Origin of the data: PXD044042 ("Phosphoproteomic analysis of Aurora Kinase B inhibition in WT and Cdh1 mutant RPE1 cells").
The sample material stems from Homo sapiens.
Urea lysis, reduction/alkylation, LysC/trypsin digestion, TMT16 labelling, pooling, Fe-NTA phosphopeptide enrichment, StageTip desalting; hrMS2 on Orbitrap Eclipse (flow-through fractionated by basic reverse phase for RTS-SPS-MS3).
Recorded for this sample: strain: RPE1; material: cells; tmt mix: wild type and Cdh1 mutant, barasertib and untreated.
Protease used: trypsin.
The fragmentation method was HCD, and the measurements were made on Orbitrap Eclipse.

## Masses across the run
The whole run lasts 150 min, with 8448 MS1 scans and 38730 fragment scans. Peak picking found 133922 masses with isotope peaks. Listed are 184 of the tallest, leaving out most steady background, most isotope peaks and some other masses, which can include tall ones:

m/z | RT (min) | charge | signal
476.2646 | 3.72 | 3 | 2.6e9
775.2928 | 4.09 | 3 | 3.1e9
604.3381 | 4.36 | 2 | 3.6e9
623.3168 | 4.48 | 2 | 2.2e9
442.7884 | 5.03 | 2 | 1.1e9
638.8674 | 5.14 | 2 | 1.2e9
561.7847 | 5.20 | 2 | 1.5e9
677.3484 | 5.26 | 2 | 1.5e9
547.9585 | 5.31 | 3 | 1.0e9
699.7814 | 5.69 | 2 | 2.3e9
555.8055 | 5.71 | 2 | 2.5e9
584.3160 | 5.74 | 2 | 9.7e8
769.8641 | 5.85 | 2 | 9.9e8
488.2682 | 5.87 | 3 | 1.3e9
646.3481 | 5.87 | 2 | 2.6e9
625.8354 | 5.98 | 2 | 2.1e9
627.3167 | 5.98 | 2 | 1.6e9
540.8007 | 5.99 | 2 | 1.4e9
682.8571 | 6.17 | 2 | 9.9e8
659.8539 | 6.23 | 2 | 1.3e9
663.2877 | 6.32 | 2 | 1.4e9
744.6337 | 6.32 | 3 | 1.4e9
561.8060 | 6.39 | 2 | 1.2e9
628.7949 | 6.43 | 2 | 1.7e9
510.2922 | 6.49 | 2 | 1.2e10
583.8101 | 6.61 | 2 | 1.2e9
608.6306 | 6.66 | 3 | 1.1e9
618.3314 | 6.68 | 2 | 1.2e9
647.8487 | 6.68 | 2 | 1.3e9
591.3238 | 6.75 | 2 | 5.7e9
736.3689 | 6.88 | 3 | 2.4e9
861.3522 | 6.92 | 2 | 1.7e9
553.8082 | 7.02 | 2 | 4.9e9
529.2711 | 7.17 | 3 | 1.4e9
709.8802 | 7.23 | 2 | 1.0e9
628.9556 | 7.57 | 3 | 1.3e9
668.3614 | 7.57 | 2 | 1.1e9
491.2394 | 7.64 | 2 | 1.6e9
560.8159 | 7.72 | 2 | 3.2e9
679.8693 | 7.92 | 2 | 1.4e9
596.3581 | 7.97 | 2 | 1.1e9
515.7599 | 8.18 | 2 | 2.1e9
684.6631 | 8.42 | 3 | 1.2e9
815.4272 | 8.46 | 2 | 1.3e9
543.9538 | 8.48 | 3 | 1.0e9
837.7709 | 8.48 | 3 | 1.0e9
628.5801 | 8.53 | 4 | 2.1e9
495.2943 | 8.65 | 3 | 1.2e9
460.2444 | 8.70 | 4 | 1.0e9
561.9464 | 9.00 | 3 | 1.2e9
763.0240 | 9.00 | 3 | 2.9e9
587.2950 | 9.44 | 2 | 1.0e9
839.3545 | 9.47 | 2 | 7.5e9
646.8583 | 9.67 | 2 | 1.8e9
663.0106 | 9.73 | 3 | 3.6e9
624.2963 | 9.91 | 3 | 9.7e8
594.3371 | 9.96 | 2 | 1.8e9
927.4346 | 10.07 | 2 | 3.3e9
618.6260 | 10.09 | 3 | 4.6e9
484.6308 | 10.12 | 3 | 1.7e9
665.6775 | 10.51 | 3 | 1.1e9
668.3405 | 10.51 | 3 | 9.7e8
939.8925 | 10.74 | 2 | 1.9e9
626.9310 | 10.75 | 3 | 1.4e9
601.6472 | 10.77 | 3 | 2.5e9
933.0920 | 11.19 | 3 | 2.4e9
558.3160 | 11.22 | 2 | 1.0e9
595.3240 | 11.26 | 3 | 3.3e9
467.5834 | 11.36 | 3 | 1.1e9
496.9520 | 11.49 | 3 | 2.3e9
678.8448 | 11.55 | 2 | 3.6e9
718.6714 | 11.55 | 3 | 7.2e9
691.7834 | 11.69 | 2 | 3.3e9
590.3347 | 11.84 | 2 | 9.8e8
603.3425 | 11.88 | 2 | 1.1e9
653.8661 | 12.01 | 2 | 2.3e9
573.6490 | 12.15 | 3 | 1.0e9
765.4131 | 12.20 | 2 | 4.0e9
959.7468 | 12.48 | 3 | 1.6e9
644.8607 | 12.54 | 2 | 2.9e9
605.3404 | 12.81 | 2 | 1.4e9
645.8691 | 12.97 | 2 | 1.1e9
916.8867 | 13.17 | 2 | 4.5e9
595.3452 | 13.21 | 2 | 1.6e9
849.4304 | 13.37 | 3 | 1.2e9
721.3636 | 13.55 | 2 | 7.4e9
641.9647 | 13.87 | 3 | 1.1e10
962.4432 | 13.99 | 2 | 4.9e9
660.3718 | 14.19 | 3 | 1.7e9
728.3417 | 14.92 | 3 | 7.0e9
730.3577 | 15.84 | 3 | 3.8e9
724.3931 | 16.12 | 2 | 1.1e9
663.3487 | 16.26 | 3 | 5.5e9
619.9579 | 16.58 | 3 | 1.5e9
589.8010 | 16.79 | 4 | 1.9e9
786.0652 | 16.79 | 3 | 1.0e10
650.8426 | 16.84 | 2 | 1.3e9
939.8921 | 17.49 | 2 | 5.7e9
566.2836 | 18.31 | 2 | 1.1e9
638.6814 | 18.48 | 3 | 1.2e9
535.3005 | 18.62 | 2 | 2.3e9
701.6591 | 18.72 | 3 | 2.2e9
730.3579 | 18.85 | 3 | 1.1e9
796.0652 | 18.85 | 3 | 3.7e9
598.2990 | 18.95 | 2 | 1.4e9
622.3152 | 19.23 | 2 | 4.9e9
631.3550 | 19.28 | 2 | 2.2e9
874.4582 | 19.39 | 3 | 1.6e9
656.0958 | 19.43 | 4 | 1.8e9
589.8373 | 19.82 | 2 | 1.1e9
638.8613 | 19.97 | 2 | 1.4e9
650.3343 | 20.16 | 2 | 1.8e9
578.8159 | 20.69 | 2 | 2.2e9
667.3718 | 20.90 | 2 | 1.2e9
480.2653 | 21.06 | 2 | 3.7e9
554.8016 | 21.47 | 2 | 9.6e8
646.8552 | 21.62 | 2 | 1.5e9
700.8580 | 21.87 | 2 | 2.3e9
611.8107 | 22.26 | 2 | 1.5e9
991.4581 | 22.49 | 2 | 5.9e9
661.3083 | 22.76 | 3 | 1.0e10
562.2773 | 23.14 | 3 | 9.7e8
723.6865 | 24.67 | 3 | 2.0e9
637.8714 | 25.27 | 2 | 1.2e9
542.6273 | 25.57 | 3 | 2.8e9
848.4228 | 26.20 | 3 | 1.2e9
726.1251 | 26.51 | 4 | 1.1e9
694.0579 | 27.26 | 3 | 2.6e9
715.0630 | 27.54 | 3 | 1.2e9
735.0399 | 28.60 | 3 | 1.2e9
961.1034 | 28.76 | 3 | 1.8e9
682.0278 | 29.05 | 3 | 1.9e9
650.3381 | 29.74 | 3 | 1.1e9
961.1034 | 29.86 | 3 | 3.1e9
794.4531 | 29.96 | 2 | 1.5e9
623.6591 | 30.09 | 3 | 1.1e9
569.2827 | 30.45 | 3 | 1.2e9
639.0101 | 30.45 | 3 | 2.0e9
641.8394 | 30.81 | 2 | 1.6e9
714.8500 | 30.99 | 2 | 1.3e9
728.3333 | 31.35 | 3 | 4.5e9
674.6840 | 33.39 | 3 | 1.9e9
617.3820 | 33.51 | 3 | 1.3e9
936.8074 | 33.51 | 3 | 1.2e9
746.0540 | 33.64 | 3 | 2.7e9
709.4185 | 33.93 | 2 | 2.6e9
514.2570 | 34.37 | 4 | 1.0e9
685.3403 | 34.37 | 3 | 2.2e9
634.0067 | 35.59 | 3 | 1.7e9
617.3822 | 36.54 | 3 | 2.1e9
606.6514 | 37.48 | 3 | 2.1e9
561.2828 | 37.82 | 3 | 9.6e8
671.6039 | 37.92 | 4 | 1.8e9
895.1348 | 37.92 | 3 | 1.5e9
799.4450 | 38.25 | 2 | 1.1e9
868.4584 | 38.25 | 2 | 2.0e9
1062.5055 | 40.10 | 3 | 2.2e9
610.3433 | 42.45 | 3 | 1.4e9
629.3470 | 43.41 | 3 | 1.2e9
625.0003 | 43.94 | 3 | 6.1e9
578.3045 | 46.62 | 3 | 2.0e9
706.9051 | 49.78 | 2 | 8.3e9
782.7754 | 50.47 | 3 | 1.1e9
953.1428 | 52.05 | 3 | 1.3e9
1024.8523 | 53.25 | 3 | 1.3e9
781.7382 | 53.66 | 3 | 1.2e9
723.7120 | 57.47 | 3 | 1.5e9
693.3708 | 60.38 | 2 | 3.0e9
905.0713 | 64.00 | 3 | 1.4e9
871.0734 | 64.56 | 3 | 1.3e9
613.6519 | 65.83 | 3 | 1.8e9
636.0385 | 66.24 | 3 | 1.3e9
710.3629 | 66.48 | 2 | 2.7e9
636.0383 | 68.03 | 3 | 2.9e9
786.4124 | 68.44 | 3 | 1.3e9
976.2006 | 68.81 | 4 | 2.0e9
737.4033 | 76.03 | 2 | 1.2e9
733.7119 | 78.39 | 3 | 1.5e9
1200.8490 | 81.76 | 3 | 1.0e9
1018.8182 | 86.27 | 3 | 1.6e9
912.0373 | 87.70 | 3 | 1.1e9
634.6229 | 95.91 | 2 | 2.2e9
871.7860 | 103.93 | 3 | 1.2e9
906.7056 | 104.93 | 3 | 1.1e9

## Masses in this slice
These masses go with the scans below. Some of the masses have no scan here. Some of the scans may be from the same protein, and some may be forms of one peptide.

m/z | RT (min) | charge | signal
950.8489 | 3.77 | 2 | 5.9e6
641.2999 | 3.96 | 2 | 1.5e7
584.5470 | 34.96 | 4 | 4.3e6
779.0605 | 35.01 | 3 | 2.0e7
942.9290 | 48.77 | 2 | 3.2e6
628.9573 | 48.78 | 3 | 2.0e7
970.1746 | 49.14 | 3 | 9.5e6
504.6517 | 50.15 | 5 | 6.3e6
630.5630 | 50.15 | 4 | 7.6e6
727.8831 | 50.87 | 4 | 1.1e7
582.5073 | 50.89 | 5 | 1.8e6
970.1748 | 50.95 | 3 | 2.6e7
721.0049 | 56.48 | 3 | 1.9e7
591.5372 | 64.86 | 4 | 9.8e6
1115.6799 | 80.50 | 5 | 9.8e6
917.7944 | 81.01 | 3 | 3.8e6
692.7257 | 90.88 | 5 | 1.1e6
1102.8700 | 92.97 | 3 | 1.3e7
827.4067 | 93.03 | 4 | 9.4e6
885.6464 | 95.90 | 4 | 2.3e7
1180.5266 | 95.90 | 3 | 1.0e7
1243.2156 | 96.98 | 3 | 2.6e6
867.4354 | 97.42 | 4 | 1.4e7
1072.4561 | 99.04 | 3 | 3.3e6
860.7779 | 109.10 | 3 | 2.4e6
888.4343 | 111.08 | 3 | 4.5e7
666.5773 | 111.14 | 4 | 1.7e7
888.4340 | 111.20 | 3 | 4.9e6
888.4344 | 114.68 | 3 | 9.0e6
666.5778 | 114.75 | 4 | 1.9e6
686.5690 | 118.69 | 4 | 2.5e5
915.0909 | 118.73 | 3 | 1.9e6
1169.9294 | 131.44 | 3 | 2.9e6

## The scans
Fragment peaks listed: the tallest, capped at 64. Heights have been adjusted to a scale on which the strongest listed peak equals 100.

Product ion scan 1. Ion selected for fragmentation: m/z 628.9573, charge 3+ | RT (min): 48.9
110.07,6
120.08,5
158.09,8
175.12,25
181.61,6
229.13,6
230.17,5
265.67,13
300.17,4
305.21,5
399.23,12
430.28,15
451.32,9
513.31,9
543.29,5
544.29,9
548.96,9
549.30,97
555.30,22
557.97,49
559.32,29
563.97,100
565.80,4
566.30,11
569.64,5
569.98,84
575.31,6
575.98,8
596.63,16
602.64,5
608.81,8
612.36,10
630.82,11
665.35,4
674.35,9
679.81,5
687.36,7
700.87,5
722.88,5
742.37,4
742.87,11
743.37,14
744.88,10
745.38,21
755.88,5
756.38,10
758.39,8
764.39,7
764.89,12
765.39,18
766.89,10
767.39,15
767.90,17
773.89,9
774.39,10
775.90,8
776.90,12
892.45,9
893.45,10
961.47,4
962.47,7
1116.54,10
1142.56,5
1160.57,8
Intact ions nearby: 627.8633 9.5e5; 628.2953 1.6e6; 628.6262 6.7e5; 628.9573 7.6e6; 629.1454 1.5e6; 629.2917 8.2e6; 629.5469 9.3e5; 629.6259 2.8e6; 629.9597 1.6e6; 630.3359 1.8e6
Assigned peaks:
175.12  y1
430.28  y4
559.32  y5
674.35  y6
745.38  y7
892.45  y8
158.09  y1-NH3
229.13  y2-NH3
300.17  y3-NH3
961.47  y9-H3PO4
265.67  b2-H3PO4^2+
120.08  F immonium
305.21  cleaved tag
893.45  y8 13C
Match: (tmtpro)-S(ph)RPTS(ph)FADELAAR (highly likely); or (tmtpro)-S(ph)RPT(ph)SFADELAAR (less likely)
From: WASH complex subunit 2A (WASHC2A, Q641Q2) (or a close relative)

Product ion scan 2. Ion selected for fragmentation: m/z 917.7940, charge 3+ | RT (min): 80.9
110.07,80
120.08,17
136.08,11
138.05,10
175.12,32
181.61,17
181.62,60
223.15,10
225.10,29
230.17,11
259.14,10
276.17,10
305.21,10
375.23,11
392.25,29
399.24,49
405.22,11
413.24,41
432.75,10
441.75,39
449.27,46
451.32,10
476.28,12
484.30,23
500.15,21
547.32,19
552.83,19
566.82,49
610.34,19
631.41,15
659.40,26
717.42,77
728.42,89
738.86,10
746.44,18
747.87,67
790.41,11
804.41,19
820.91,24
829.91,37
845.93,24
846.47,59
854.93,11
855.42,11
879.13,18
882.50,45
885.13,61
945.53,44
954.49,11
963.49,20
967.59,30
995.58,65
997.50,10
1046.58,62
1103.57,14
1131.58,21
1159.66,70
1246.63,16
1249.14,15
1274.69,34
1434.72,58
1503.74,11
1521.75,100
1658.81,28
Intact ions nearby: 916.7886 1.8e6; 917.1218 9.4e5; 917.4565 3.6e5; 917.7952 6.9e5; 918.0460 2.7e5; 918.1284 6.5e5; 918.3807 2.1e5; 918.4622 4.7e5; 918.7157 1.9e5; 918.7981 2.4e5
Assigned peaks:
175.12  y1
276.17  y2
375.23  y3
476.28  y4
547.32  y5
717.42  y7
846.47  y8
945.53  y9
1046.58  y10
1159.66  y11
1274.69  y12
1434.72  y13
1521.75  y14
1658.81  y15
829.91  y15^2+
963.49  y18^2+
392.25  b1
449.27  b2
659.40  b4
259.14  y2-NH3
1503.74  y14-H2O
820.91  y15-H2O^2+
954.49  y18-H2O^2+
1131.58  y22-H3PO4^2+
728.42  b5-H3PO4
882.50  b7-H3PO4
995.58  b8-H3PO4
566.82  b9-H3PO4^2+
610.34  b10-H3PO4^2+
747.87  b12-H3PO4^2+
804.41  b13-H3PO4^2+
854.93  b14-H3PO4^2+
997.50  b17-H3PO4^2+
631.41  a4
885.13  prec-H3PO4^3+
225.10  HS internal
405.22  PGIH internal
500.15  HSC(cam)D internal
110.07  H immonium
305.21  cleaved tag
Match: (tmtpro)-SGPIS(ph)PGIHSC(cam)DLTVEGLATVTR (almost certain)
From: tRNA-specific adenosine deaminase 1 (ADAT1, Q9BUB4)

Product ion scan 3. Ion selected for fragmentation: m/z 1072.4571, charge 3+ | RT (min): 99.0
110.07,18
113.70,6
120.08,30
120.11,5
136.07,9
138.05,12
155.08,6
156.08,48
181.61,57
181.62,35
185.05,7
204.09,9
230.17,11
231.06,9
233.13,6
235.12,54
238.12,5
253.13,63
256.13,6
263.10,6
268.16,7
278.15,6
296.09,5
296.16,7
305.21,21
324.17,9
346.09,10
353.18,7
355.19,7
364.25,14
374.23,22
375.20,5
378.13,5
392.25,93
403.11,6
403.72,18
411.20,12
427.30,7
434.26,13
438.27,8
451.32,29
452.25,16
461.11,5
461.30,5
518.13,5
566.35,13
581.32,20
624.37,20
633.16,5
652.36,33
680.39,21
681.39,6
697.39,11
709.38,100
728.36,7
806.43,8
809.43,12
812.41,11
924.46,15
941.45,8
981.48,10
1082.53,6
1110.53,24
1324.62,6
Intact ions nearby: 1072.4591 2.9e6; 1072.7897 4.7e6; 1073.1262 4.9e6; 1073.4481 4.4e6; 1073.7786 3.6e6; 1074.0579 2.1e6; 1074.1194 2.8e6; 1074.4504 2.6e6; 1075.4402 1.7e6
Assigned peaks:
156.08  y1
253.13  y2
324.17  y3
411.20  y4
392.25  b1
652.36  b3
709.38  b4
806.43  b5
235.12  y2-H2O
364.25  a1
461.30  a2
624.37  a3
681.39  a4
155.08  GP internal
231.06  DD internal
238.12  PTG-H2O internal
256.13  PTG internal
263.10  FD internal
278.15  PPT-H2O internal
296.16  PPT internal
346.09  DDD internal
353.18  PPTG internal
378.13  FDD internal
403.11  DDDG internal
461.11  DDDD internal
110.07  H immonium
120.08  F immonium
136.07  Y immonium
305.21  cleaved tag
Match: (tmtpro)-SPYGPPPTGLFDDDDGDDDDDFFSAPH (highly likely)
From: WASH complex subunit 2A (WASHC2A, Q641Q2) (or a close relative)

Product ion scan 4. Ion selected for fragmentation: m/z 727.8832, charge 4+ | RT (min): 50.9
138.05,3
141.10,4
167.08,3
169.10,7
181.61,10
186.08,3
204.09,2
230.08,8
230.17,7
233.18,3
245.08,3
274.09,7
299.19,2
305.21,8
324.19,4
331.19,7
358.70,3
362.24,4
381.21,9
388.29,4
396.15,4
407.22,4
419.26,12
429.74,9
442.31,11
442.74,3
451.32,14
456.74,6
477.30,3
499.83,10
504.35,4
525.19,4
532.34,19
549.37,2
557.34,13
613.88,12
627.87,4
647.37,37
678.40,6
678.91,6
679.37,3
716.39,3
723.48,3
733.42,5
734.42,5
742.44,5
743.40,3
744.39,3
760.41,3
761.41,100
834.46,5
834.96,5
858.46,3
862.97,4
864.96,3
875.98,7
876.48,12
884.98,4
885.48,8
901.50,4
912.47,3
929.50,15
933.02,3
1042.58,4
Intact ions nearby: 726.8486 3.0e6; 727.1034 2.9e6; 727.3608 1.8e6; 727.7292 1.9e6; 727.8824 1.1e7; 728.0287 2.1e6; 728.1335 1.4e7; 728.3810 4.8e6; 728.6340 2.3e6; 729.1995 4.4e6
Assigned peaks:
451.32  y1
442.31  y2^2+
499.83  y3^2+
557.34  y4^2+
613.88  y5^2+
678.40  y6^2+
742.44  y7^2+
362.24  b1
419.26  b2
532.34  b3
647.37  b4
761.41  b5
858.46  b6
929.50  b7
1042.58  b8
834.46  y9-H3PO4^2+
884.98  y10-H3PO4^2+
743.40  b5-H2O
744.39  b5-NH3
912.47  b7-NH3
504.35  a3
733.42  a5
901.50  a7
141.10  PA-CO internal
169.10  PA internal
230.08  DN internal
305.21  cleaved tag
678.91  y6^2+ 13C
834.96  y9-H3PO4^2+ 13C
885.48  y10-H3PO4^2+ 13C
Match: (tmtpro)-GGIDNPAITS(ph)DQELDDK(tmtpro)K(tmtpro) (highly likely); or (tmtpro)-GGIDNPAIT(ph)SDQELDDK(tmtpro)K(tmtpro) (less likely)
From: Rho GTPase-activating protein 5 (ARHGAP5, Q13017)

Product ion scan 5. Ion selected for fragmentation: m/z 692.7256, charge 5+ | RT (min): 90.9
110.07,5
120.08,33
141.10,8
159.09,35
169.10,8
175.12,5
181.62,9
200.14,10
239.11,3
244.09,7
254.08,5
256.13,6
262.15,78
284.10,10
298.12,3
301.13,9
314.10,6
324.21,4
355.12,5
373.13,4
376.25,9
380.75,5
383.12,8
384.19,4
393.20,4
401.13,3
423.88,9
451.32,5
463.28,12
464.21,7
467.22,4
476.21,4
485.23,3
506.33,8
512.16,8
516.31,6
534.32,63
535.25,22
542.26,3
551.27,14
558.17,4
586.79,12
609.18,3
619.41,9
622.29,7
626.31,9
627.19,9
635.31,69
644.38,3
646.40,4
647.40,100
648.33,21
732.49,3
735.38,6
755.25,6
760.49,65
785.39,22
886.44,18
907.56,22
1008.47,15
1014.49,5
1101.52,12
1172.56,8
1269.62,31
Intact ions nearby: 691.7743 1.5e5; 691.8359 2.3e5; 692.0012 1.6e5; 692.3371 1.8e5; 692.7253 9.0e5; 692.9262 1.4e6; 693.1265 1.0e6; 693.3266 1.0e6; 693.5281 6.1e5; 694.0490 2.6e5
Assigned peaks:
175.12  y1
262.15  y2
464.21  y4
535.25  y5
648.33  y6
785.39  y7
393.20  y7^2+
886.44  y8
1014.49  y9
1101.52  y10
551.27  y10^2+
1172.56  y11
586.79  y11^2+
1269.62  y12
635.31  y12^2+
423.88  y12^3+
376.25  b1
463.28  b2
534.32  b3
647.40  b4
760.49  b5
907.56  b6
542.26  y10-H2O^2+
626.31  y12-H2O^2+
516.31  b3-H2O
506.33  a3
619.41  a4
732.49  a5
141.10  PA-CO internal
169.10  PA internal
239.11  TH internal
244.09  DQ internal
256.13  PAS internal
301.13  WN internal
355.12  EDQ-H2O internal
373.13  EDQ internal
384.19  PASQ internal
485.23  PASQT internal
622.29  PASQTH internal
110.07  H immonium
120.08  F immonium
159.09  W immonium
Match: (tmtpro)-ASALLFSS(ph)DEEDQWNIPASQTHLASDSR (about even); or (tmtpro)-ASALLFS(ph)SDEEDQWNIPASQTHLASDSR (less likely)
From: WASH complex subunit 2A (WASHC2A, Q641Q2) (or a close relative)

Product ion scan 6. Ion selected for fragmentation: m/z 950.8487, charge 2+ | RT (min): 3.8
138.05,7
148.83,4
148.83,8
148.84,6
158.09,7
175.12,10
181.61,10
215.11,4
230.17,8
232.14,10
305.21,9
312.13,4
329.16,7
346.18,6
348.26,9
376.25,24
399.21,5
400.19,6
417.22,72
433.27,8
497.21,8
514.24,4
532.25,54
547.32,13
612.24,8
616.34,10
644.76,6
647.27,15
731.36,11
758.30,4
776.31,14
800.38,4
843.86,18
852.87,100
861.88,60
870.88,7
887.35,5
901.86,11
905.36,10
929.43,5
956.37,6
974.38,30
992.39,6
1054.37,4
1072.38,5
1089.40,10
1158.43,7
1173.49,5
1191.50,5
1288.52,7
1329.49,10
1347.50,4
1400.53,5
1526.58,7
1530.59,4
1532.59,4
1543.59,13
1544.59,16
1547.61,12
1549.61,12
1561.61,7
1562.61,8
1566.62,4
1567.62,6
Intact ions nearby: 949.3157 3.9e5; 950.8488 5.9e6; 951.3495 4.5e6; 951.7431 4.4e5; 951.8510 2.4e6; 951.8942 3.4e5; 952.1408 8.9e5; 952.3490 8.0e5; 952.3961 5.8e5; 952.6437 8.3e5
Assigned peaks:
175.12  y1
232.14  y2
346.18  y3
417.22  y4
532.25  y5
647.27  y6
776.31  y7
905.36  y8
376.25  b1
433.27  b2
547.32  b3
158.09  y1-NH3
215.11  y2-NH3
329.16  y3-NH3
399.21  y4-H2O
400.19  y4-NH3
514.24  y5-H2O
758.30  y7-H2O
887.35  y8-H2O
974.38  y9-H3PO4
1089.40  y10-H3PO4
616.34  b4-H3PO4
731.36  b5-H3PO4
348.26  a1
901.86  prec-H3PO4^2+
305.21  cleaved tag
Match: (tmtpro)-AGNS(ph)DS(ph)EEDDANGR (almost certain)
From: WASH complex subunit 2A (WASHC2A, Q641Q2) (or a close relative)

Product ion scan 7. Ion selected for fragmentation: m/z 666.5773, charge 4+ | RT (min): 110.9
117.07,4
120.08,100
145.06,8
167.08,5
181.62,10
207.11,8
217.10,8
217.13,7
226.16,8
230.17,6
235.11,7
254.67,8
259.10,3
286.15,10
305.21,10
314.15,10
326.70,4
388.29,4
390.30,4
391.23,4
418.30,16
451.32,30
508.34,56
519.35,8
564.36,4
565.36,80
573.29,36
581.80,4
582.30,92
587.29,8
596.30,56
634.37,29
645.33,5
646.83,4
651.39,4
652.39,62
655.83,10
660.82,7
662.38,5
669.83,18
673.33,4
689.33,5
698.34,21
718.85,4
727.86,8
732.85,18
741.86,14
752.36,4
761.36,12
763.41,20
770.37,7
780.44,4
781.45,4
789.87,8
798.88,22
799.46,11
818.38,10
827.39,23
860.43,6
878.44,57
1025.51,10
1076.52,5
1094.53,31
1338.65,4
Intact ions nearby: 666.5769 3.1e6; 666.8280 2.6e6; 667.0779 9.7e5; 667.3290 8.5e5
Assigned peaks:
451.32  y1
226.16  y1^2+
508.34  y2
254.67  y2^2+
565.36  y3
652.39  y4
326.70  y4^2+
799.46  y5
418.30  b1
519.35  b2
634.37  b3
763.41  b4
878.44  b5
1025.51  b6
781.45  y5-H2O
391.23  y5-H2O^2+
860.43  b5-H2O
1094.53  b7-H3PO4
1338.65  b9-H3PO4
390.30  a1
117.07  GS-CO internal
145.06  GS internal
207.11  FS-CO internal
217.10  FS-H2O internal
235.11  FS internal
259.10  GSGG internal
120.08  F immonium
305.21  cleaved tag
Match: (tmtpro)-LTDEDFS(ph)PFGSGGGLFSGGK(tmtpro) (almost certain)
From: WASH complex subunit 2A (WASHC2A, Q641Q2) (or a close relative)

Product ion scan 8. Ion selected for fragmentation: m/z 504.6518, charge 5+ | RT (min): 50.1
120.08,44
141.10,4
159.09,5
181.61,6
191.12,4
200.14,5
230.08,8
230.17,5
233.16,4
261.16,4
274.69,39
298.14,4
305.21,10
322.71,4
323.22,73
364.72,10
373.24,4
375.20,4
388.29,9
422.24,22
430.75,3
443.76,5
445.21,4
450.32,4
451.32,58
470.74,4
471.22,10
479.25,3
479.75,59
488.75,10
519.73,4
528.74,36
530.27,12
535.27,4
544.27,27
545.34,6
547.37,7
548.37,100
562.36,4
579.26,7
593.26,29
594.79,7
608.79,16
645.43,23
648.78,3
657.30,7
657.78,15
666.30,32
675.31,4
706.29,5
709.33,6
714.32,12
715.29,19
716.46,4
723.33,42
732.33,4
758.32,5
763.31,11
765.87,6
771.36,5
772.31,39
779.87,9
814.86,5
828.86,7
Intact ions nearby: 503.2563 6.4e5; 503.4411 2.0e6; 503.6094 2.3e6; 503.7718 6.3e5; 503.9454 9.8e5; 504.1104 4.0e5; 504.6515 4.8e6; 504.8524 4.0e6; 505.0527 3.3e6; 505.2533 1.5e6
Assigned peaks:
451.32  y1
548.37  y2
274.69  y2^2+
645.43  y3
323.22  y3^2+
716.46  y4
562.36  b2
471.22  b5^2+
528.74  b6^2+
593.26  b7^2+
657.78  b8^2+
715.29  b9^2+
772.31  b10^2+
828.86  b11^2+
545.34  b2-NH3
364.72  b4-H3PO4^2+
422.24  b5-H3PO4^2+
479.75  b6-H3PO4^2+
519.73  b6-H2O^2+
544.27  b7-H3PO4^2+
608.79  b8-H3PO4^2+
648.78  b8-H2O^2+
666.30  b9-H3PO4^2+
706.29  b9-H2O^2+
723.33  b10-H3PO4^2+
763.31  b10-H2O^2+
779.87  b11-H3PO4^2+
230.08  DN internal
233.16  LF-CO internal
261.16  LF internal
375.20  NLF internal
120.08  F immonium
305.21  cleaved tag
Match: (tmtpro)-RTPS(ph)DDEEDNLFAPPK(tmtpro) (almost certain)
From: WASH complex subunit 2A (WASHC2A, Q641Q2) (or a close relative)

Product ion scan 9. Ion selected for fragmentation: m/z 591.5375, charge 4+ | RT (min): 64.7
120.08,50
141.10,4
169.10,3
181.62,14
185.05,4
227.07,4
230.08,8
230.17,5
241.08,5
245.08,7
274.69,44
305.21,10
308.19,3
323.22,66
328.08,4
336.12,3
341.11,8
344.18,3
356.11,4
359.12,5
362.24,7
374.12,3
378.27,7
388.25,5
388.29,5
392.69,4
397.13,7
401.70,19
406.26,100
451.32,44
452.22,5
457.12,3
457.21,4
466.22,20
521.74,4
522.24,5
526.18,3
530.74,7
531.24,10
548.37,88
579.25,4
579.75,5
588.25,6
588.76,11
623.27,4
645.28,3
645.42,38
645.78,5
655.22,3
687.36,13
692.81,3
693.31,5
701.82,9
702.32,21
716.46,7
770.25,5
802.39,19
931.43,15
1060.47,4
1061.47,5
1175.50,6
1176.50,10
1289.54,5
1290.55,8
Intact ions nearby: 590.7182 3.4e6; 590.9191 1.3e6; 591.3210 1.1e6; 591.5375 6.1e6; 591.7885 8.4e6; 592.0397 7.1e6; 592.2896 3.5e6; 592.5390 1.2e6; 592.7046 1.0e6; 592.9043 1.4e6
Against scan 8, the neutral mass is about 156.10 Da lighter. Shared peaks include scan 8's y1, y2, y2^2+, y3, y3^2+ and y4. Moved by the same mass: that scan's b2 to 406.26 (b1 here).
Assigned peaks:
451.32  y1
548.37  y2
274.69  y2^2+
645.42  y3
323.22  y3^2+
716.46  y4
406.26  b1
687.36  b4-H3PO4
802.39  b5-H3PO4
931.43  b6-H3PO4
1060.47  b7-H3PO4
1175.50  b8-H3PO4
1289.54  b9-H3PO4
378.27  a1
141.10  AP-CO internal
169.10  AP internal
227.07  DE-H2O internal
230.08  DN internal
245.08  DE internal
341.11  EDN-H2O internal
356.11  DEE-H2O internal
359.12  EDN internal
374.12  DEE internal
120.08  F immonium
305.21  cleaved tag
1061.47  b7-H3PO4 13C
Match: (tmtpro)-TPS(ph)DDEEDNLFAPPK(tmtpro) (highly likely); or (tmtpro)-T(ph)PSDDEEDNLFAPPK(tmtpro) (less likely)
From: WASH complex subunit 2A (WASHC2A, Q641Q2) (or a close relative)

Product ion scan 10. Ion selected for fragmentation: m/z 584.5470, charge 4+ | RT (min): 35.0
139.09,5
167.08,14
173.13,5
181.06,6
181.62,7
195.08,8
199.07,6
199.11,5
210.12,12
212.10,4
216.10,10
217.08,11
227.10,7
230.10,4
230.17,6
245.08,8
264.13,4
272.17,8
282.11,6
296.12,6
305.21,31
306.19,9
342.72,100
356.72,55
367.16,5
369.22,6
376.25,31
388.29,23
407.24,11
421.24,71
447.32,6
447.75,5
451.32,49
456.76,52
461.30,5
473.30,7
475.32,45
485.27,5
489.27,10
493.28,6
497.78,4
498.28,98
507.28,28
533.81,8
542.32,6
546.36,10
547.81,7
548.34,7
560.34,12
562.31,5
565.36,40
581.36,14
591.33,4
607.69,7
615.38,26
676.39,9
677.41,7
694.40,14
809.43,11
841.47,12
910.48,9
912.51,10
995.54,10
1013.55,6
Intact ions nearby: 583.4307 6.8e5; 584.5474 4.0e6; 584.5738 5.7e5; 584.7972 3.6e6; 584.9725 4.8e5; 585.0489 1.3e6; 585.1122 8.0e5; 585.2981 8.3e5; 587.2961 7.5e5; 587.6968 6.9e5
Assigned peaks:
451.32  y1
565.36  y2
694.40  y3
809.43  y4
910.48  y5
376.25  b1
475.32  b2
546.36  b3
548.34  y2-NH3
676.39  y3-H2O
615.38  b4-H3PO4
841.47  b6-H3PO4
912.51  b7-H3PO4
1013.55  b8-H3PO4
447.32  a2
305.21  cleaved tag
Match: (tmtpro)-AVAS(ph)PEATVSQTDENK(tmtpro) (almost certain)
From: WASH complex subunit 2A (WASHC2A, Q641Q2) (or a close relative)

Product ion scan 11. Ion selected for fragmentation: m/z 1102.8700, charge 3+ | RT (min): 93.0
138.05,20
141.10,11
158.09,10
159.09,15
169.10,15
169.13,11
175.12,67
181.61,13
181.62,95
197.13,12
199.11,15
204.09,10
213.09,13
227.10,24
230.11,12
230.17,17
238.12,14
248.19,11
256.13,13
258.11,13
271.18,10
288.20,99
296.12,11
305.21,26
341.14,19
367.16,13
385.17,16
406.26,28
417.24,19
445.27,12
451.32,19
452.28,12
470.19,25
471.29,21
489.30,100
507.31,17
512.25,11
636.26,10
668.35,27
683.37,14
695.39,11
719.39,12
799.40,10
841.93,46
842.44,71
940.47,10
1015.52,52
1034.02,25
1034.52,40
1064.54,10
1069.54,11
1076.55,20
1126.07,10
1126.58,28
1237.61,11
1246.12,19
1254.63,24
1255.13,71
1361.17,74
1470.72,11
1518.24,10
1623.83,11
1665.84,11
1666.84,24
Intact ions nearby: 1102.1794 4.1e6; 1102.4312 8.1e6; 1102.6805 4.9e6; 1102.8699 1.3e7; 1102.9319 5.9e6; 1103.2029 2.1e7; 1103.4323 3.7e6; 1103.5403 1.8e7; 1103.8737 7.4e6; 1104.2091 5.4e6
Assigned peaks:
175.12  y1
288.20  y2
417.24  y3
1015.52  y8
841.93  y13^2+
1034.02  y17^2+
1069.54  y18^2+
1126.07  y19^2+
1254.63  y21^2+
406.26  b1
158.09  y1-NH3
271.18  y2-NH3
1665.84  y13-NH3
1246.12  y21-NH3^2+
489.30  b2-H3PO4
1623.83  b13-H3PO4
238.12  PAS-H2O internal
256.13  PAS internal
341.14  PDQ internal
385.17  PASE internal
470.19  PDQE internal
512.25  EPVW internal
668.35  PVWER internal
159.09  W immonium
305.21  cleaved tag
842.44  y13^2+ 13C
1034.52  y17^2+ 13C
Match: (tmtpro)-TT(ph)PDQELAPASEPVWERPWSVEEIR (almost certain)
From: WASH complex subunit 2A (WASHC2A, Q641Q2)

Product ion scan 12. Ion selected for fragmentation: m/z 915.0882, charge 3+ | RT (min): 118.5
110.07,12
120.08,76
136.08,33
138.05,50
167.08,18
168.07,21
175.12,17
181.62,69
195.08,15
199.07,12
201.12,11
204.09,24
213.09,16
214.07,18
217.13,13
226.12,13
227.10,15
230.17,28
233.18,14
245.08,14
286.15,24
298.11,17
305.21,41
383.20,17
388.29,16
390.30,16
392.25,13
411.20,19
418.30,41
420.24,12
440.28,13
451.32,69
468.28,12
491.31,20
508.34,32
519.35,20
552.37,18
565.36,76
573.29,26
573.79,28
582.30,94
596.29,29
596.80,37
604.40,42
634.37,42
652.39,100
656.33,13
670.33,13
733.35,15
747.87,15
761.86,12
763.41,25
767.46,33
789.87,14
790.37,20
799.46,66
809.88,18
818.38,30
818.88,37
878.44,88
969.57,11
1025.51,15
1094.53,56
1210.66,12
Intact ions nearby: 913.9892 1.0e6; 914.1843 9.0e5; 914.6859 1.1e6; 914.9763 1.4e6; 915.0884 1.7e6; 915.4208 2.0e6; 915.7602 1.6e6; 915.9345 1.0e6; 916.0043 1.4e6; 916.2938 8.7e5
Compared with scan 7, the neutral mass is about 79.96 Da heavier. Shared peaks include that scan's b4, b5, b6, y1, y2, y3, y4 and y5.
Assigned peaks:
451.32  y1
508.34  y2
565.36  y3
652.39  y4
799.46  y5
969.57  y7
418.30  b1
519.35  b2
634.37  b3
763.41  b4
878.44  b5
1025.51  b6
491.31  y2-NH3
1094.53  b7-H3PO4
390.30  a1
245.08  DE internal
120.08  F immonium
305.21  cleaved tag
Match: (tmtpro)-LTDEDFS(ph)PFGS(ph)GGGLFSGGK(tmtpro) (almost certain)
From: WASH complex subunit 2A (WASHC2A, Q641Q2) (or a close relative)

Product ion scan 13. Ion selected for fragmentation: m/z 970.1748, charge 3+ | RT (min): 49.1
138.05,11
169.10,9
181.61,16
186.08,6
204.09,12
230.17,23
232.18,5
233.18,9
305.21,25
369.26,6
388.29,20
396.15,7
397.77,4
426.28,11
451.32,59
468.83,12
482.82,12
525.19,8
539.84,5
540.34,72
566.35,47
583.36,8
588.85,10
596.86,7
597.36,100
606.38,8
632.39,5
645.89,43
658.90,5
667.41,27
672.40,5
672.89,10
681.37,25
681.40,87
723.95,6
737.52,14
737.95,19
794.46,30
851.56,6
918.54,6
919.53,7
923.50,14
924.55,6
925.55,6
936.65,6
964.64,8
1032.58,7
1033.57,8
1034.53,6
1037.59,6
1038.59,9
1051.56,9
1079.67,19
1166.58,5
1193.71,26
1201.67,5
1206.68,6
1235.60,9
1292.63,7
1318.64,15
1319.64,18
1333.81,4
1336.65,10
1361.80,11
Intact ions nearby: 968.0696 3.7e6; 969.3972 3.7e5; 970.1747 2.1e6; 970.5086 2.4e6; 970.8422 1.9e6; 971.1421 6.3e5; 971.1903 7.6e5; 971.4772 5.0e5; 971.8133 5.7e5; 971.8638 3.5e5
Assigned peaks:
451.32  y1
566.35  y2
681.37  y3
794.46  y4
923.50  y5
1051.56  y6
1166.58  y7
737.52  b1
369.26  b1^2+
397.77  b2^2+
851.56  b3
426.28  b3^2+
964.64  b4
482.82  b4^2+
1079.67  b5
540.34  b5^2+
1193.71  b6
597.36  b6^2+
645.89  b7^2+
1361.80  b8
681.40  b8^2+
737.95  b9^2+
1034.53  y6-NH3
1235.60  y8-H3PO4
1336.65  y9-H3PO4
588.85  b6-NH3^2+
672.40  b8-H2O^2+
672.89  b8-NH3^2+
936.65  a4
1333.81  a8
169.10  PA internal
305.21  cleaved tag
Match: (tmtpro)-K(tmtpro)GGIDNPAITS(ph)DQELDDK(tmtpro) (highly likely); or (tmtpro)-K(tmtpro)GGIDNPAIT(ph)SDQELDDK(tmtpro) (less likely)
From: Rho GTPase-activating protein 5 (ARHGAP5, Q13017)

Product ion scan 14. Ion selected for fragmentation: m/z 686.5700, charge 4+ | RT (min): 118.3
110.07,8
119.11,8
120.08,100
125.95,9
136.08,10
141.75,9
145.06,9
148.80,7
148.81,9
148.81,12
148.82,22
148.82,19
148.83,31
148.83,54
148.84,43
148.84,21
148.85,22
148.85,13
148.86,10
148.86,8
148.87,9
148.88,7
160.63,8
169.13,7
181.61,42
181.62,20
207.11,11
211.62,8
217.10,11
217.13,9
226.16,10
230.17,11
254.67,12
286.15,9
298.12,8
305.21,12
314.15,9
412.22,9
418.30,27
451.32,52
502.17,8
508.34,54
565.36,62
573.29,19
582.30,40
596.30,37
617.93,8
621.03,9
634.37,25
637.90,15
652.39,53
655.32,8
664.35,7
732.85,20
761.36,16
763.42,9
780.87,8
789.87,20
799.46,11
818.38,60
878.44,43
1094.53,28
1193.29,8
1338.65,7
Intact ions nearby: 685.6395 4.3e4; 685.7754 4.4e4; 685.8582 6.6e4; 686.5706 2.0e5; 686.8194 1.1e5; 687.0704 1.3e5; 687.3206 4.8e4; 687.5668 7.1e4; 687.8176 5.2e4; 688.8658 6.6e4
Same neutral mass as scan 12, at another charge and at about the same time. Recurring here: scan 12's b3, b4, b5, y1, y2, y3, y4 and y5.
Assigned peaks:
451.32  y1
226.16  y1^2+
508.34  y2
254.67  y2^2+
565.36  y3
652.39  y4
799.46  y5
418.30  b1
634.37  b3
763.42  b4
878.44  b5
1094.53  b7-H3PO4
1338.65  b9-H3PO4
120.08  F immonium
305.21  cleaved tag
Match: (tmtpro)-LTDEDFS(ph)PFGS(ph)GGGLFSGGK(tmtpro) (almost certain)
From: WASH complex subunit 2A (WASHC2A, Q641Q2) (or a close relative)

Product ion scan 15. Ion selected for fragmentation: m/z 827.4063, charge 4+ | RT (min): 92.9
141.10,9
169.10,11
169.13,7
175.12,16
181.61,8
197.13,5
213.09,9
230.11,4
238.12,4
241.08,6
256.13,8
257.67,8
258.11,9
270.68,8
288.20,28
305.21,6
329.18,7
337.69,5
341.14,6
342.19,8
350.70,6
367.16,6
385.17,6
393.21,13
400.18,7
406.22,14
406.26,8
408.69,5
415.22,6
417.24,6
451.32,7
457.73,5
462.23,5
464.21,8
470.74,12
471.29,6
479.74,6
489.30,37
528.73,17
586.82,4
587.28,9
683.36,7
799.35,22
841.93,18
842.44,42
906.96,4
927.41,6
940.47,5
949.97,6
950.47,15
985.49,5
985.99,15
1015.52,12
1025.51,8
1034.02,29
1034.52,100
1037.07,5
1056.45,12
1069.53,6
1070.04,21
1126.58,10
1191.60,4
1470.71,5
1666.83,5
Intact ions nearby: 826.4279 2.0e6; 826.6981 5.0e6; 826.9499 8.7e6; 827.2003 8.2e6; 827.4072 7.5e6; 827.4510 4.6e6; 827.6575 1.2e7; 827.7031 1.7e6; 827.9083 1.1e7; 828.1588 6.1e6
Same neutral mass as scan 11, at another charge and at about the same time. Recurring here: scan 11's b1, y1, y2, y3, y8, y13^2+, y17^2+ and y18^2+.
Assigned peaks:
175.12  y1
288.20  y2
417.24  y3
1015.52  y8
841.93  y13^2+
949.97  y15^2+
985.49  y16^2+
1034.02  y17^2+
1069.53  y18^2+
406.26  b1
587.28  b2
799.35  b4
927.41  b5
1056.45  b6
489.30  b2-H3PO4
238.12  PAS-H2O internal
256.13  PAS internal
341.14  PDQ internal
385.17  PASE internal
305.21  cleaved tag
Match: (tmtpro)-TT(ph)PDQELAPASEPVWERPWSVEEIR (almost certain)
From: WASH complex subunit 2A (WASHC2A, Q641Q2)

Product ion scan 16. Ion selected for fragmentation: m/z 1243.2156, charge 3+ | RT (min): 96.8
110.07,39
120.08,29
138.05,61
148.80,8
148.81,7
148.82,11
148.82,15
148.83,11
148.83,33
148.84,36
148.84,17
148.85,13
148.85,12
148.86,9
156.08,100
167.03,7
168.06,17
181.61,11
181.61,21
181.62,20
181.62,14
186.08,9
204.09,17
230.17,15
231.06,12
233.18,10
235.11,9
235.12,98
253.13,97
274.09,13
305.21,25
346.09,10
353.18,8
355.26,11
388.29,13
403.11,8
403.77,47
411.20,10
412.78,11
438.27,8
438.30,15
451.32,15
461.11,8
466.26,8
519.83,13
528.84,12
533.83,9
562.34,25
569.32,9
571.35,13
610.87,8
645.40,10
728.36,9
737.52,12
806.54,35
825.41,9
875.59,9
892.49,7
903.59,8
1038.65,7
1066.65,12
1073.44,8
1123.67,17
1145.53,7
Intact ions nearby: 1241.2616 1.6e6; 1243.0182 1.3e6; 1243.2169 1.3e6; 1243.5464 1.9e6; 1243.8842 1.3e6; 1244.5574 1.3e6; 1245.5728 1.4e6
Compared with scan 3, the neutral mass is about 512.28 Da heavier. Shared peaks include scan 3's y1, y2 and y4.
Assigned peaks:
156.08  y1
253.13  y2
411.20  y4
737.52  b1
892.49  b11^2+
235.12  y2-H2O
806.54  b2-H3PO4
403.77  b2-H3PO4^2+
903.59  b3-H3PO4
1066.65  b4-H3PO4
533.83  b4-H3PO4^2+
1123.67  b5-H3PO4
562.34  b5-H3PO4^2+
610.87  b6-H3PO4^2+
346.09  DDD internal
353.18  PPTG internal
403.11  DDDG internal
461.11  DDDD internal
466.26  PPTGL internal
110.07  H immonium
120.08  F immonium
305.21  cleaved tag
Match: (tmtpro)-K(tmtpro)S(ph)PYGPPPTGLFDDDDGDDDDDFFSAPH (more likely than not)
From: WASH complex subunit 2A (WASHC2A, Q641Q2) (or a close relative), if the peptide is right

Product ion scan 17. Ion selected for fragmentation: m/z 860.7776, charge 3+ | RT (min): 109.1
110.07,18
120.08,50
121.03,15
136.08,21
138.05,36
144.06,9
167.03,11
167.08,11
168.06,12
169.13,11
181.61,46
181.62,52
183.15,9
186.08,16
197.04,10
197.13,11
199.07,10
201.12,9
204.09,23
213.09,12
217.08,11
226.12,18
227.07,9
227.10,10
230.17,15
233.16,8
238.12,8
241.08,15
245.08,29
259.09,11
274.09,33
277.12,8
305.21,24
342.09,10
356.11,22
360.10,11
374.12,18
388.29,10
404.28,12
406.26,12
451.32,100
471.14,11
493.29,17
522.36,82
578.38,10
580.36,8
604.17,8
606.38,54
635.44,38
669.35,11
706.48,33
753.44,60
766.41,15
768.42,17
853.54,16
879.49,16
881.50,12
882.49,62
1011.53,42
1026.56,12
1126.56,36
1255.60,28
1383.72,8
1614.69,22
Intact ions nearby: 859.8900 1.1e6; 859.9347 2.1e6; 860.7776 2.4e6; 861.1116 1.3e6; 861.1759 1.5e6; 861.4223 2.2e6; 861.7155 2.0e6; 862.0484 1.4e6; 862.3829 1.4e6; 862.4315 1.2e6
Assigned peaks:
451.32  y1
522.36  y2
635.44  y3
706.48  y4
853.54  y5
406.26  b1
493.29  b2
606.38  b3
753.44  b4
882.49  b5
1011.53  b6
1126.56  b7
1255.60  b8
1614.69  b11
578.38  a3
201.12  SL internal
217.08  ED-CO internal
227.07  ED-H2O internal
241.08  EE-H2O internal
245.08  ED internal
259.09  EE internal
277.12  FE internal
342.09  EDD-H2O internal
356.11  EED-H2O internal
360.10  EDD internal
374.12  EED internal
120.08  F immonium
305.21  cleaved tag
Match: (tmtpro)-TSLFEEDEEDDLFAIAK(tmtpro) (almost certain)
From: WASH complex subunit 2A (WASHC2A, Q641Q2)

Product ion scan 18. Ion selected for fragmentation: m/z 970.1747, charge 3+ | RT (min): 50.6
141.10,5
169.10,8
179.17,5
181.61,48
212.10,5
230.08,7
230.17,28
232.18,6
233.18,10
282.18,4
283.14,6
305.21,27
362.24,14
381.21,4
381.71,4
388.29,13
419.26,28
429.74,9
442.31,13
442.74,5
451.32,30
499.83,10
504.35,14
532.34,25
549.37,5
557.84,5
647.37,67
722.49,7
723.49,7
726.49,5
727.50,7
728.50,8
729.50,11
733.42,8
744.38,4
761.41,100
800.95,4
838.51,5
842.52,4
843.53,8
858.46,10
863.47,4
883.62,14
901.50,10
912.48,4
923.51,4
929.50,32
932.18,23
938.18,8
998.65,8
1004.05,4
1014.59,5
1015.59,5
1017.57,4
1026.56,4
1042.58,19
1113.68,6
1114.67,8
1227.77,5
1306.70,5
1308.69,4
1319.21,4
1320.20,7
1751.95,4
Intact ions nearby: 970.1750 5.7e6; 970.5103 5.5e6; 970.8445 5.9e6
The same neutral mass as scan 4, at another charge and at about the same time. Recurring here: scan 4's b4, b5, b6, b7, b8, y1, y2^2+ and y3^2+.
Assigned peaks:
451.32  y1
883.62  y2
442.31  y2^2+
998.65  y3
499.83  y3^2+
1113.68  y4
362.24  b1
419.26  b2
532.34  b3
647.37  b4
761.41  b5
858.46  b6
929.50  b7
1042.58  b8
744.38  b5-NH3
912.48  b7-NH3
504.35  a3
733.42  a5
901.50  a7
1014.59  a8
141.10  PA-CO internal
169.10  PA internal
212.10  NP internal
230.08  DN internal
282.18  PAI internal
283.14  NPA internal
305.21  cleaved tag
1015.59  a8 13C
1114.67  y4 13C
Match: (tmtpro)-GGIDNPAITS(ph)DQELDDK(tmtpro)K(tmtpro) (more likely than not); or (tmtpro)-GGIDNPAIT(ph)SDQELDDK(tmtpro)K(tmtpro) (less likely)
From: Rho GTPase-activating protein 5 (ARHGAP5, Q13017)

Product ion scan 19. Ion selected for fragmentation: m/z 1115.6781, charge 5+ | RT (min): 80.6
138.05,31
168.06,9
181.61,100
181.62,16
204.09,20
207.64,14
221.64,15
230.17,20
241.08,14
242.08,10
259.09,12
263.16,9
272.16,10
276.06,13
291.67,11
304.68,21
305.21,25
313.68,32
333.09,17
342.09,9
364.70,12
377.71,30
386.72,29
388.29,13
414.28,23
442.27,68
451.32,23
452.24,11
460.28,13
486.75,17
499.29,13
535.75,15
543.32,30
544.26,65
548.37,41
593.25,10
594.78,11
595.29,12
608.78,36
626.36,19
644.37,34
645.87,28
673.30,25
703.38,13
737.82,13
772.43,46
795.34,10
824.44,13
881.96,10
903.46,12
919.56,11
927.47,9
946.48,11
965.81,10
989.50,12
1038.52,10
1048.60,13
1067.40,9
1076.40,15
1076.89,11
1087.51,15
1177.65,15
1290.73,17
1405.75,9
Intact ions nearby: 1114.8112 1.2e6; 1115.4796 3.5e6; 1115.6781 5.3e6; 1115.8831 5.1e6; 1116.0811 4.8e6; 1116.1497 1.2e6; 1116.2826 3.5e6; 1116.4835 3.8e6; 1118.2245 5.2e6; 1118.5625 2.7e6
Assigned peaks:
451.32  y1
548.37  y2
919.56  y5
460.28  y5^2+
1048.60  y6
1177.65  y7
1290.73  y8
645.87  y8^2+
1405.75  y9
703.38  y9^2+
824.44  y11^2+
881.96  y12^2+
946.48  y13^2+
442.27  b1
221.64  b1^2+
543.32  b2
272.16  b2^2+
644.37  b3
772.43  b4
386.72  b4^2+
903.46  b5
452.24  b5^2+
593.25  b7^2+
263.16  b2-H2O^2+
626.36  b3-H2O
313.68  b3-H2O^2+
377.71  b4-H2O^2+
486.75  b6-H3PO4^2+
1087.51  b7-H3PO4
544.26  b7-H3PO4^2+
608.78  b8-H3PO4^2+
673.30  b9-H3PO4^2+
737.82  b10-H3PO4^2+
795.34  b11-H3PO4^2+
1076.40  b16-H3PO4^2+
414.28  a1
241.08  EE-H2O internal
259.09  EE internal
276.06  C(cam)D internal
333.09  DGC(cam) internal
305.21  cleaved tag
Match: (tmtpro)-HTTQMS(ph)DEEEDDDGC(cam)DLFADS(ph)EK(tmtpro)EEEDIEDIEENTRPK(tmtpro) at M+1 (almost certain)
From: WASH complex subunit 2A (WASHC2A, Q641Q2) (or a close relative)

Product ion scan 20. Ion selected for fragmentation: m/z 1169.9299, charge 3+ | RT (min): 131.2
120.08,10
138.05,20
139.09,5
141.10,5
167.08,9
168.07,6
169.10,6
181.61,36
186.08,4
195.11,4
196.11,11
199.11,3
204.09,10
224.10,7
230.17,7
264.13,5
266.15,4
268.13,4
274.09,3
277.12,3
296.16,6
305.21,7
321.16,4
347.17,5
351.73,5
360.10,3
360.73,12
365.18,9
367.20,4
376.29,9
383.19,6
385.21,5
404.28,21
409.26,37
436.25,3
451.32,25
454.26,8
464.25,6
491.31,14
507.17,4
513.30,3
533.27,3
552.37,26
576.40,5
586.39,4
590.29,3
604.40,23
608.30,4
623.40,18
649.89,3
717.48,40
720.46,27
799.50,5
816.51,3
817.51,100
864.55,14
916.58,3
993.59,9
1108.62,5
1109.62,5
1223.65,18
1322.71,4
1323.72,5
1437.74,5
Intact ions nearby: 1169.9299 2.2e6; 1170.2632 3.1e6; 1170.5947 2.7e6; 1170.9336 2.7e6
Assigned peaks:
451.32  y1
552.37  y2
623.40  y3
720.46  y4
360.73  y4^2+
817.51  y5
409.26  y5^2+
916.58  y6
649.89  y10^2+
404.28  b1
491.31  b2
604.40  b3
717.48  b4
864.55  b5
993.59  b6
1108.62  b7
1223.65  b8
1322.71  b9
1437.74  b10
351.73  y4-H2O^2+
799.50  y5-H2O
586.39  b3-H2O
376.29  a1
576.40  a3
141.10  PA-CO internal
169.10  PA internal
195.11  PP internal
199.11  PT internal
266.15  PPA internal
277.12  FE internal
296.16  PPT internal
360.10  EDD internal
367.20  PPAT internal
383.19  PPTS internal
385.21  PTSV internal
507.17  FEDD internal
120.08  F immonium
305.21  cleaved tag
1109.62  b7 13C
1323.72  b9 13C
Match: (tmtpro)-VSLLFEDDVDSGGSLFGS(ph)PPTSVPPATK(tmtpro) (more likely than not); or (tmtpro)-VSLLFEDDVDSGGS(ph)LFGSPPTSVPPATK(tmtpro) (less likely); or (tmtpro)-VSLLFEDDVDS(ph)GGSLFGSPPTSVPPATK(tmtpro) (less likely)
From: WASH complex subunit 2A (WASHC2A, Q641Q2) (or a close relative)

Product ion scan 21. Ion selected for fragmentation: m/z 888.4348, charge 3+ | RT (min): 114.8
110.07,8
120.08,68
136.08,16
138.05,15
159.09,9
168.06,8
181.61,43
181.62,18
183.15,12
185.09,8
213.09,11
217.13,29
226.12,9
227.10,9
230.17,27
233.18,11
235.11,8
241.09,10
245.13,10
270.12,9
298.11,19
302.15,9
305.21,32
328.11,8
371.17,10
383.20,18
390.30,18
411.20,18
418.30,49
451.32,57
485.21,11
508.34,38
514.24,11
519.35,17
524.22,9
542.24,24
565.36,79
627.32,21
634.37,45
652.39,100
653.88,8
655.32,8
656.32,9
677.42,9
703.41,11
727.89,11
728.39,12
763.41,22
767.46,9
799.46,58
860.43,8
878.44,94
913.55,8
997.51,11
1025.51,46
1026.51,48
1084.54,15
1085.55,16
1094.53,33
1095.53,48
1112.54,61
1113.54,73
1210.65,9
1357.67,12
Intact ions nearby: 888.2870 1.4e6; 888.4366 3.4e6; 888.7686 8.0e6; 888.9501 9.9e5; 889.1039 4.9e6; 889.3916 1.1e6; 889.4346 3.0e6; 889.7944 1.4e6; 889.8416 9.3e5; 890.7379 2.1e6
The same neutral mass as scan 7, in a different charge state, but 4 min later. A modification may sit on another residue here, which would move the fragments between the two sites. Shared peaks include scan 7's b4, b5, b6, y1, y2, y3, y4 and y5.
Assigned peaks:
451.32  y1
508.34  y2
565.36  y3
652.39  y4
799.46  y5
418.30  b1
519.35  b2
634.37  b3
763.41  b4
878.44  b5
1025.51  b6
1112.54  b7
860.43  b5-H2O
1094.53  b7-H2O
390.30  a1
997.51  a6
1084.54  a7
185.09  SP internal
217.13  PF-CO internal
235.11  FS internal
245.13  PF internal
302.15  PFG internal
120.08  F immonium
305.21  cleaved tag
1026.51  b6 13C
1085.55  a7 13C
1113.54  b7 13C
Match: (tmtpro)-LTDEDFSPFGS(ph)GGGLFSGGK(tmtpro) (highly likely)
From: WASH complex subunit 2A (WASHC2A, Q641Q2) (or a close relative)

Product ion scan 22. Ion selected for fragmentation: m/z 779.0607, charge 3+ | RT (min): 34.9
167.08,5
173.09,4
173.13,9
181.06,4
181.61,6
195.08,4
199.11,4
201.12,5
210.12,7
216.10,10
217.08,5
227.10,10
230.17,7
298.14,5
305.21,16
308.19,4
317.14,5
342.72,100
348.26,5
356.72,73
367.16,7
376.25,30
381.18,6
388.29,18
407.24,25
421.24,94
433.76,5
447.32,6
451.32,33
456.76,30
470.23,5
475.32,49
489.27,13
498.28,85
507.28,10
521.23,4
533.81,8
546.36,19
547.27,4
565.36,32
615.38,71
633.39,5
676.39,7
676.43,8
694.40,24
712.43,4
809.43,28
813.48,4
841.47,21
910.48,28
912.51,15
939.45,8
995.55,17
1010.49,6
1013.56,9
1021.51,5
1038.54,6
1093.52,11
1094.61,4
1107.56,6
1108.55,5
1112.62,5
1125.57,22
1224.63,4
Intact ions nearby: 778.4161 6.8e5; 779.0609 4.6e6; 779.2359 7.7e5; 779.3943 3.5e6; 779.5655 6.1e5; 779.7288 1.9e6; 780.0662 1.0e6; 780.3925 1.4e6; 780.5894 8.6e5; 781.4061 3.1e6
Same neutral mass as scan 10, at another charge and at about the same time. Recurring here: that scan's b1, b2, b3, y1, y2, y3, y4 and y5.
Assigned peaks:
451.32  y1
565.36  y2
694.40  y3
809.43  y4
910.48  y5
1038.54  y6
1125.57  y7
1224.63  y8
376.25  b1
475.32  b2
546.36  b3
939.45  b6
1010.49  b7
676.39  y3-H2O
1021.51  y6-NH3
1107.56  y7-H2O
1108.55  y7-NH3
615.38  b4-H3PO4
712.43  b5-H3PO4
841.47  b6-H3PO4
912.51  b7-H3PO4
1013.56  b8-H3PO4
1093.52  b8-H2O
1112.62  b9-H3PO4
348.26  a1
447.32  a2
173.09  AT internal
173.13  TV-CO internal
199.11  PE-CO internal
201.12  TV internal
216.10  SQ internal
217.08  TD internal
227.10  PE internal
298.14  PEA internal
317.14  SQT internal
305.21  cleaved tag
Match: (tmtpro)-AVAS(ph)PEATVSQTDENK(tmtpro) (almost certain)
From: WASH complex subunit 2A (WASHC2A, Q641Q2) (or a close relative)

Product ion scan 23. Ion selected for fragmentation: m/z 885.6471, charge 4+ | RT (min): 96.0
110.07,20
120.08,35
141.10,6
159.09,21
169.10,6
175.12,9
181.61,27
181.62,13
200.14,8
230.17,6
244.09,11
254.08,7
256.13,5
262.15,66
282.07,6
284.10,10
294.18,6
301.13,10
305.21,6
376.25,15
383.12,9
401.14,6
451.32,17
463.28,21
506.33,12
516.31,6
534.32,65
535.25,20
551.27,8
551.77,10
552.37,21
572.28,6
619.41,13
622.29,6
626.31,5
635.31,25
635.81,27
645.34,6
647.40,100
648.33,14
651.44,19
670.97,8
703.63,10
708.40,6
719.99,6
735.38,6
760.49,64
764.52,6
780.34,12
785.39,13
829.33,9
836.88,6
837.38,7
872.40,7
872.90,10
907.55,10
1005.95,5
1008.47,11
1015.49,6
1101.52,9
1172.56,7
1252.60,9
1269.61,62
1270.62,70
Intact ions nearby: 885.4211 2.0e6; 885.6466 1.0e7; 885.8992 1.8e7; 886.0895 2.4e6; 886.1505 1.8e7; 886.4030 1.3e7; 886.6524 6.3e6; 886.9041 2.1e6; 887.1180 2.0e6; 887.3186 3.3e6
Assigned peaks:
175.12  y1
262.15  y2
535.25  y5
648.33  y6
785.39  y7
1101.52  y10
551.27  y10^2+
1172.56  y11
1269.61  y12
635.31  y12^2+
376.25  b1
463.28  b2
534.32  b3
647.40  b4
760.49  b5
907.55  b6
626.31  y12-H2O^2+
516.31  b3-H2O
506.33  a3
619.41  a4
141.10  PA-CO internal
169.10  PA internal
244.09  DQ internal
256.13  PAS internal
301.13  WN internal
622.29  PASQTH internal
110.07  H immonium
120.08  F immonium
159.09  W immonium
305.21  cleaved tag
551.77  y10^2+ 13C
635.81  y12^2+ 13C
1270.62  y12 13C
Match: (tmtpro)-ASALLFS(ph)S(ph)DEEDQWNIPASQTHLASDSR (almost certain)
From: WASH complex subunit 2A (WASHC2A, Q641Q2) (or a close relative)

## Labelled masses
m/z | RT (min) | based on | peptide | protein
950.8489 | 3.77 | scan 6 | (tmtpro)-AGNS(ph)DS(ph)EEDDANGR | WASHC2A (or a close relative)
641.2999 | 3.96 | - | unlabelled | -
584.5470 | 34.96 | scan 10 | (tmtpro)-AVAS(ph)PEATVSQTDENK(tmtpro) | WASHC2A (or a close relative)
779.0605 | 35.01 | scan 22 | (tmtpro)-AVAS(ph)PEATVSQTDENK(tmtpro) | WASHC2A (or a close relative)
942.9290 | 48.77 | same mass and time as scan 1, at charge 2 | (tmtpro)-S(ph)RPTS(ph)FADELAAR (site uncertain) | WASHC2A (or a close relative)
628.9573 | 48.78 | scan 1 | (tmtpro)-S(ph)RPTS(ph)FADELAAR (site uncertain) | WASHC2A (or a close relative)
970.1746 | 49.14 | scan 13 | (tmtpro)-K(tmtpro)GGIDNPAITS(ph)DQELDDK(tmtpro) (site uncertain) | ARHGAP5
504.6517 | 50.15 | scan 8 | (tmtpro)-RTPS(ph)DDEEDNLFAPPK(tmtpro) | WASHC2A (or a close relative)
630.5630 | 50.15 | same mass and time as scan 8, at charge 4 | (tmtpro)-RTPS(ph)DDEEDNLFAPPK(tmtpro) | WASHC2A (or a close relative)
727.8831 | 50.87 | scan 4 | (tmtpro)-GGIDNPAITS(ph)DQELDDK(tmtpro)K(tmtpro) (site uncertain) | ARHGAP5
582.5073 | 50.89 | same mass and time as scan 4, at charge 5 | (tmtpro)-GGIDNPAITS(ph)DQELDDK(tmtpro)K(tmtpro) (site uncertain) | ARHGAP5
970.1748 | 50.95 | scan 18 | (tmtpro)-GGIDNPAITS(ph)DQELDDK(tmtpro)K(tmtpro) (site uncertain) | ARHGAP5
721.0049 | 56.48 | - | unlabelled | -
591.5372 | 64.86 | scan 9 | (tmtpro)-TPS(ph)DDEEDNLFAPPK(tmtpro) (site uncertain) | WASHC2A (or a close relative)
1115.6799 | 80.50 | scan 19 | (tmtpro)-HTTQMS(ph)DEEEDDDGC(cam)DLFADS(ph)EK(tmtpro)EEEDIEDIEENTRPK(tmtpro) at M+1 | WASHC2A (or a close relative)
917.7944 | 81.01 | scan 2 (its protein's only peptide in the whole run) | (tmtpro)-SGPIS(ph)PGIHSC(cam)DLTVEGLATVTR | ADAT1 (rests on one peptide)
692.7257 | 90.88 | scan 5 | (tmtpro)-ASALLFSS(ph)DEEDQWNIPASQTHLASDSR (site uncertain) | WASHC2A (or a close relative)
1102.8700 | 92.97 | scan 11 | (tmtpro)-TT(ph)PDQELAPASEPVWERPWSVEEIR | WASHC2A
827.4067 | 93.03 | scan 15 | (tmtpro)-TT(ph)PDQELAPASEPVWERPWSVEEIR | WASHC2A
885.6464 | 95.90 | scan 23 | (tmtpro)-ASALLFS(ph)S(ph)DEEDQWNIPASQTHLASDSR | WASHC2A (or a close relative)
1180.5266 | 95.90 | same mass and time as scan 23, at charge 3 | (tmtpro)-ASALLFS(ph)S(ph)DEEDQWNIPASQTHLASDSR | WASHC2A (or a close relative)
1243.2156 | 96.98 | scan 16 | (tmtpro)-K(tmtpro)S(ph)PYGPPPTGLFDDDDGDDDDDFFSAPH (uncertain) | WASHC2A (or a close relative), if the peptide is right
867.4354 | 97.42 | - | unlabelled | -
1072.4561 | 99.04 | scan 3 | (tmtpro)-SPYGPPPTGLFDDDDGDDDDDFFSAPH | WASHC2A (or a close relative)
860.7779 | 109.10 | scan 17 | (tmtpro)-TSLFEEDEEDDLFAIAK(tmtpro) | WASHC2A
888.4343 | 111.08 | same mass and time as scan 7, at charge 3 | (tmtpro)-LTDEDFS(ph)PFGSGGGLFSGGK(tmtpro) | WASHC2A (or a close relative)
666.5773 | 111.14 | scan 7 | (tmtpro)-LTDEDFS(ph)PFGSGGGLFSGGK(tmtpro) | WASHC2A (or a close relative)
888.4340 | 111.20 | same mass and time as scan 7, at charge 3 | (tmtpro)-LTDEDFS(ph)PFGSGGGLFSGGK(tmtpro) | WASHC2A (or a close relative)
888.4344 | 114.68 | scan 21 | (tmtpro)-LTDEDFSPFGS(ph)GGGLFSGGK(tmtpro) | WASHC2A (or a close relative)
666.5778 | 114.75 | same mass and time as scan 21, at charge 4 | (tmtpro)-LTDEDFSPFGS(ph)GGGLFSGGK(tmtpro) | WASHC2A (or a close relative)
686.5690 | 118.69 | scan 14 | (tmtpro)-LTDEDFS(ph)PFGS(ph)GGGLFSGGK(tmtpro) | WASHC2A (or a close relative)
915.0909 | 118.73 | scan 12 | (tmtpro)-LTDEDFS(ph)PFGS(ph)GGGLFSGGK(tmtpro) | WASHC2A (or a close relative)
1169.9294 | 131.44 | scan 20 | (tmtpro)-VSLLFEDDVDSGGSLFGS(ph)PPTSVPPATK(tmtpro) (site uncertain) | WASHC2A (or a close relative)

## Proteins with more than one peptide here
- Scans 1, 3, 5, 6, 7, 8, 9, 10, 11, 12, 14, 15, 17, 19, 20, 21, 22 and 23: 12 peptides of WASH complex subunit 2A (WASHC2A, Q641Q2). These scans cover residues 5-29, 155-168, 245-282, 284-296, 330-365, 441-467, 495-510, 613-640, 662-678 and 687-714 of its 1341 residues. 10 of the peptides could also come from a close relative. Scan 16 may belong here too.
- Scans 4, 13 and 18: 2 peptides of Rho GTPase-activating protein 5 (ARHGAP5, Q13017). These scans cover residues 1208-1226 of its 1502 residues.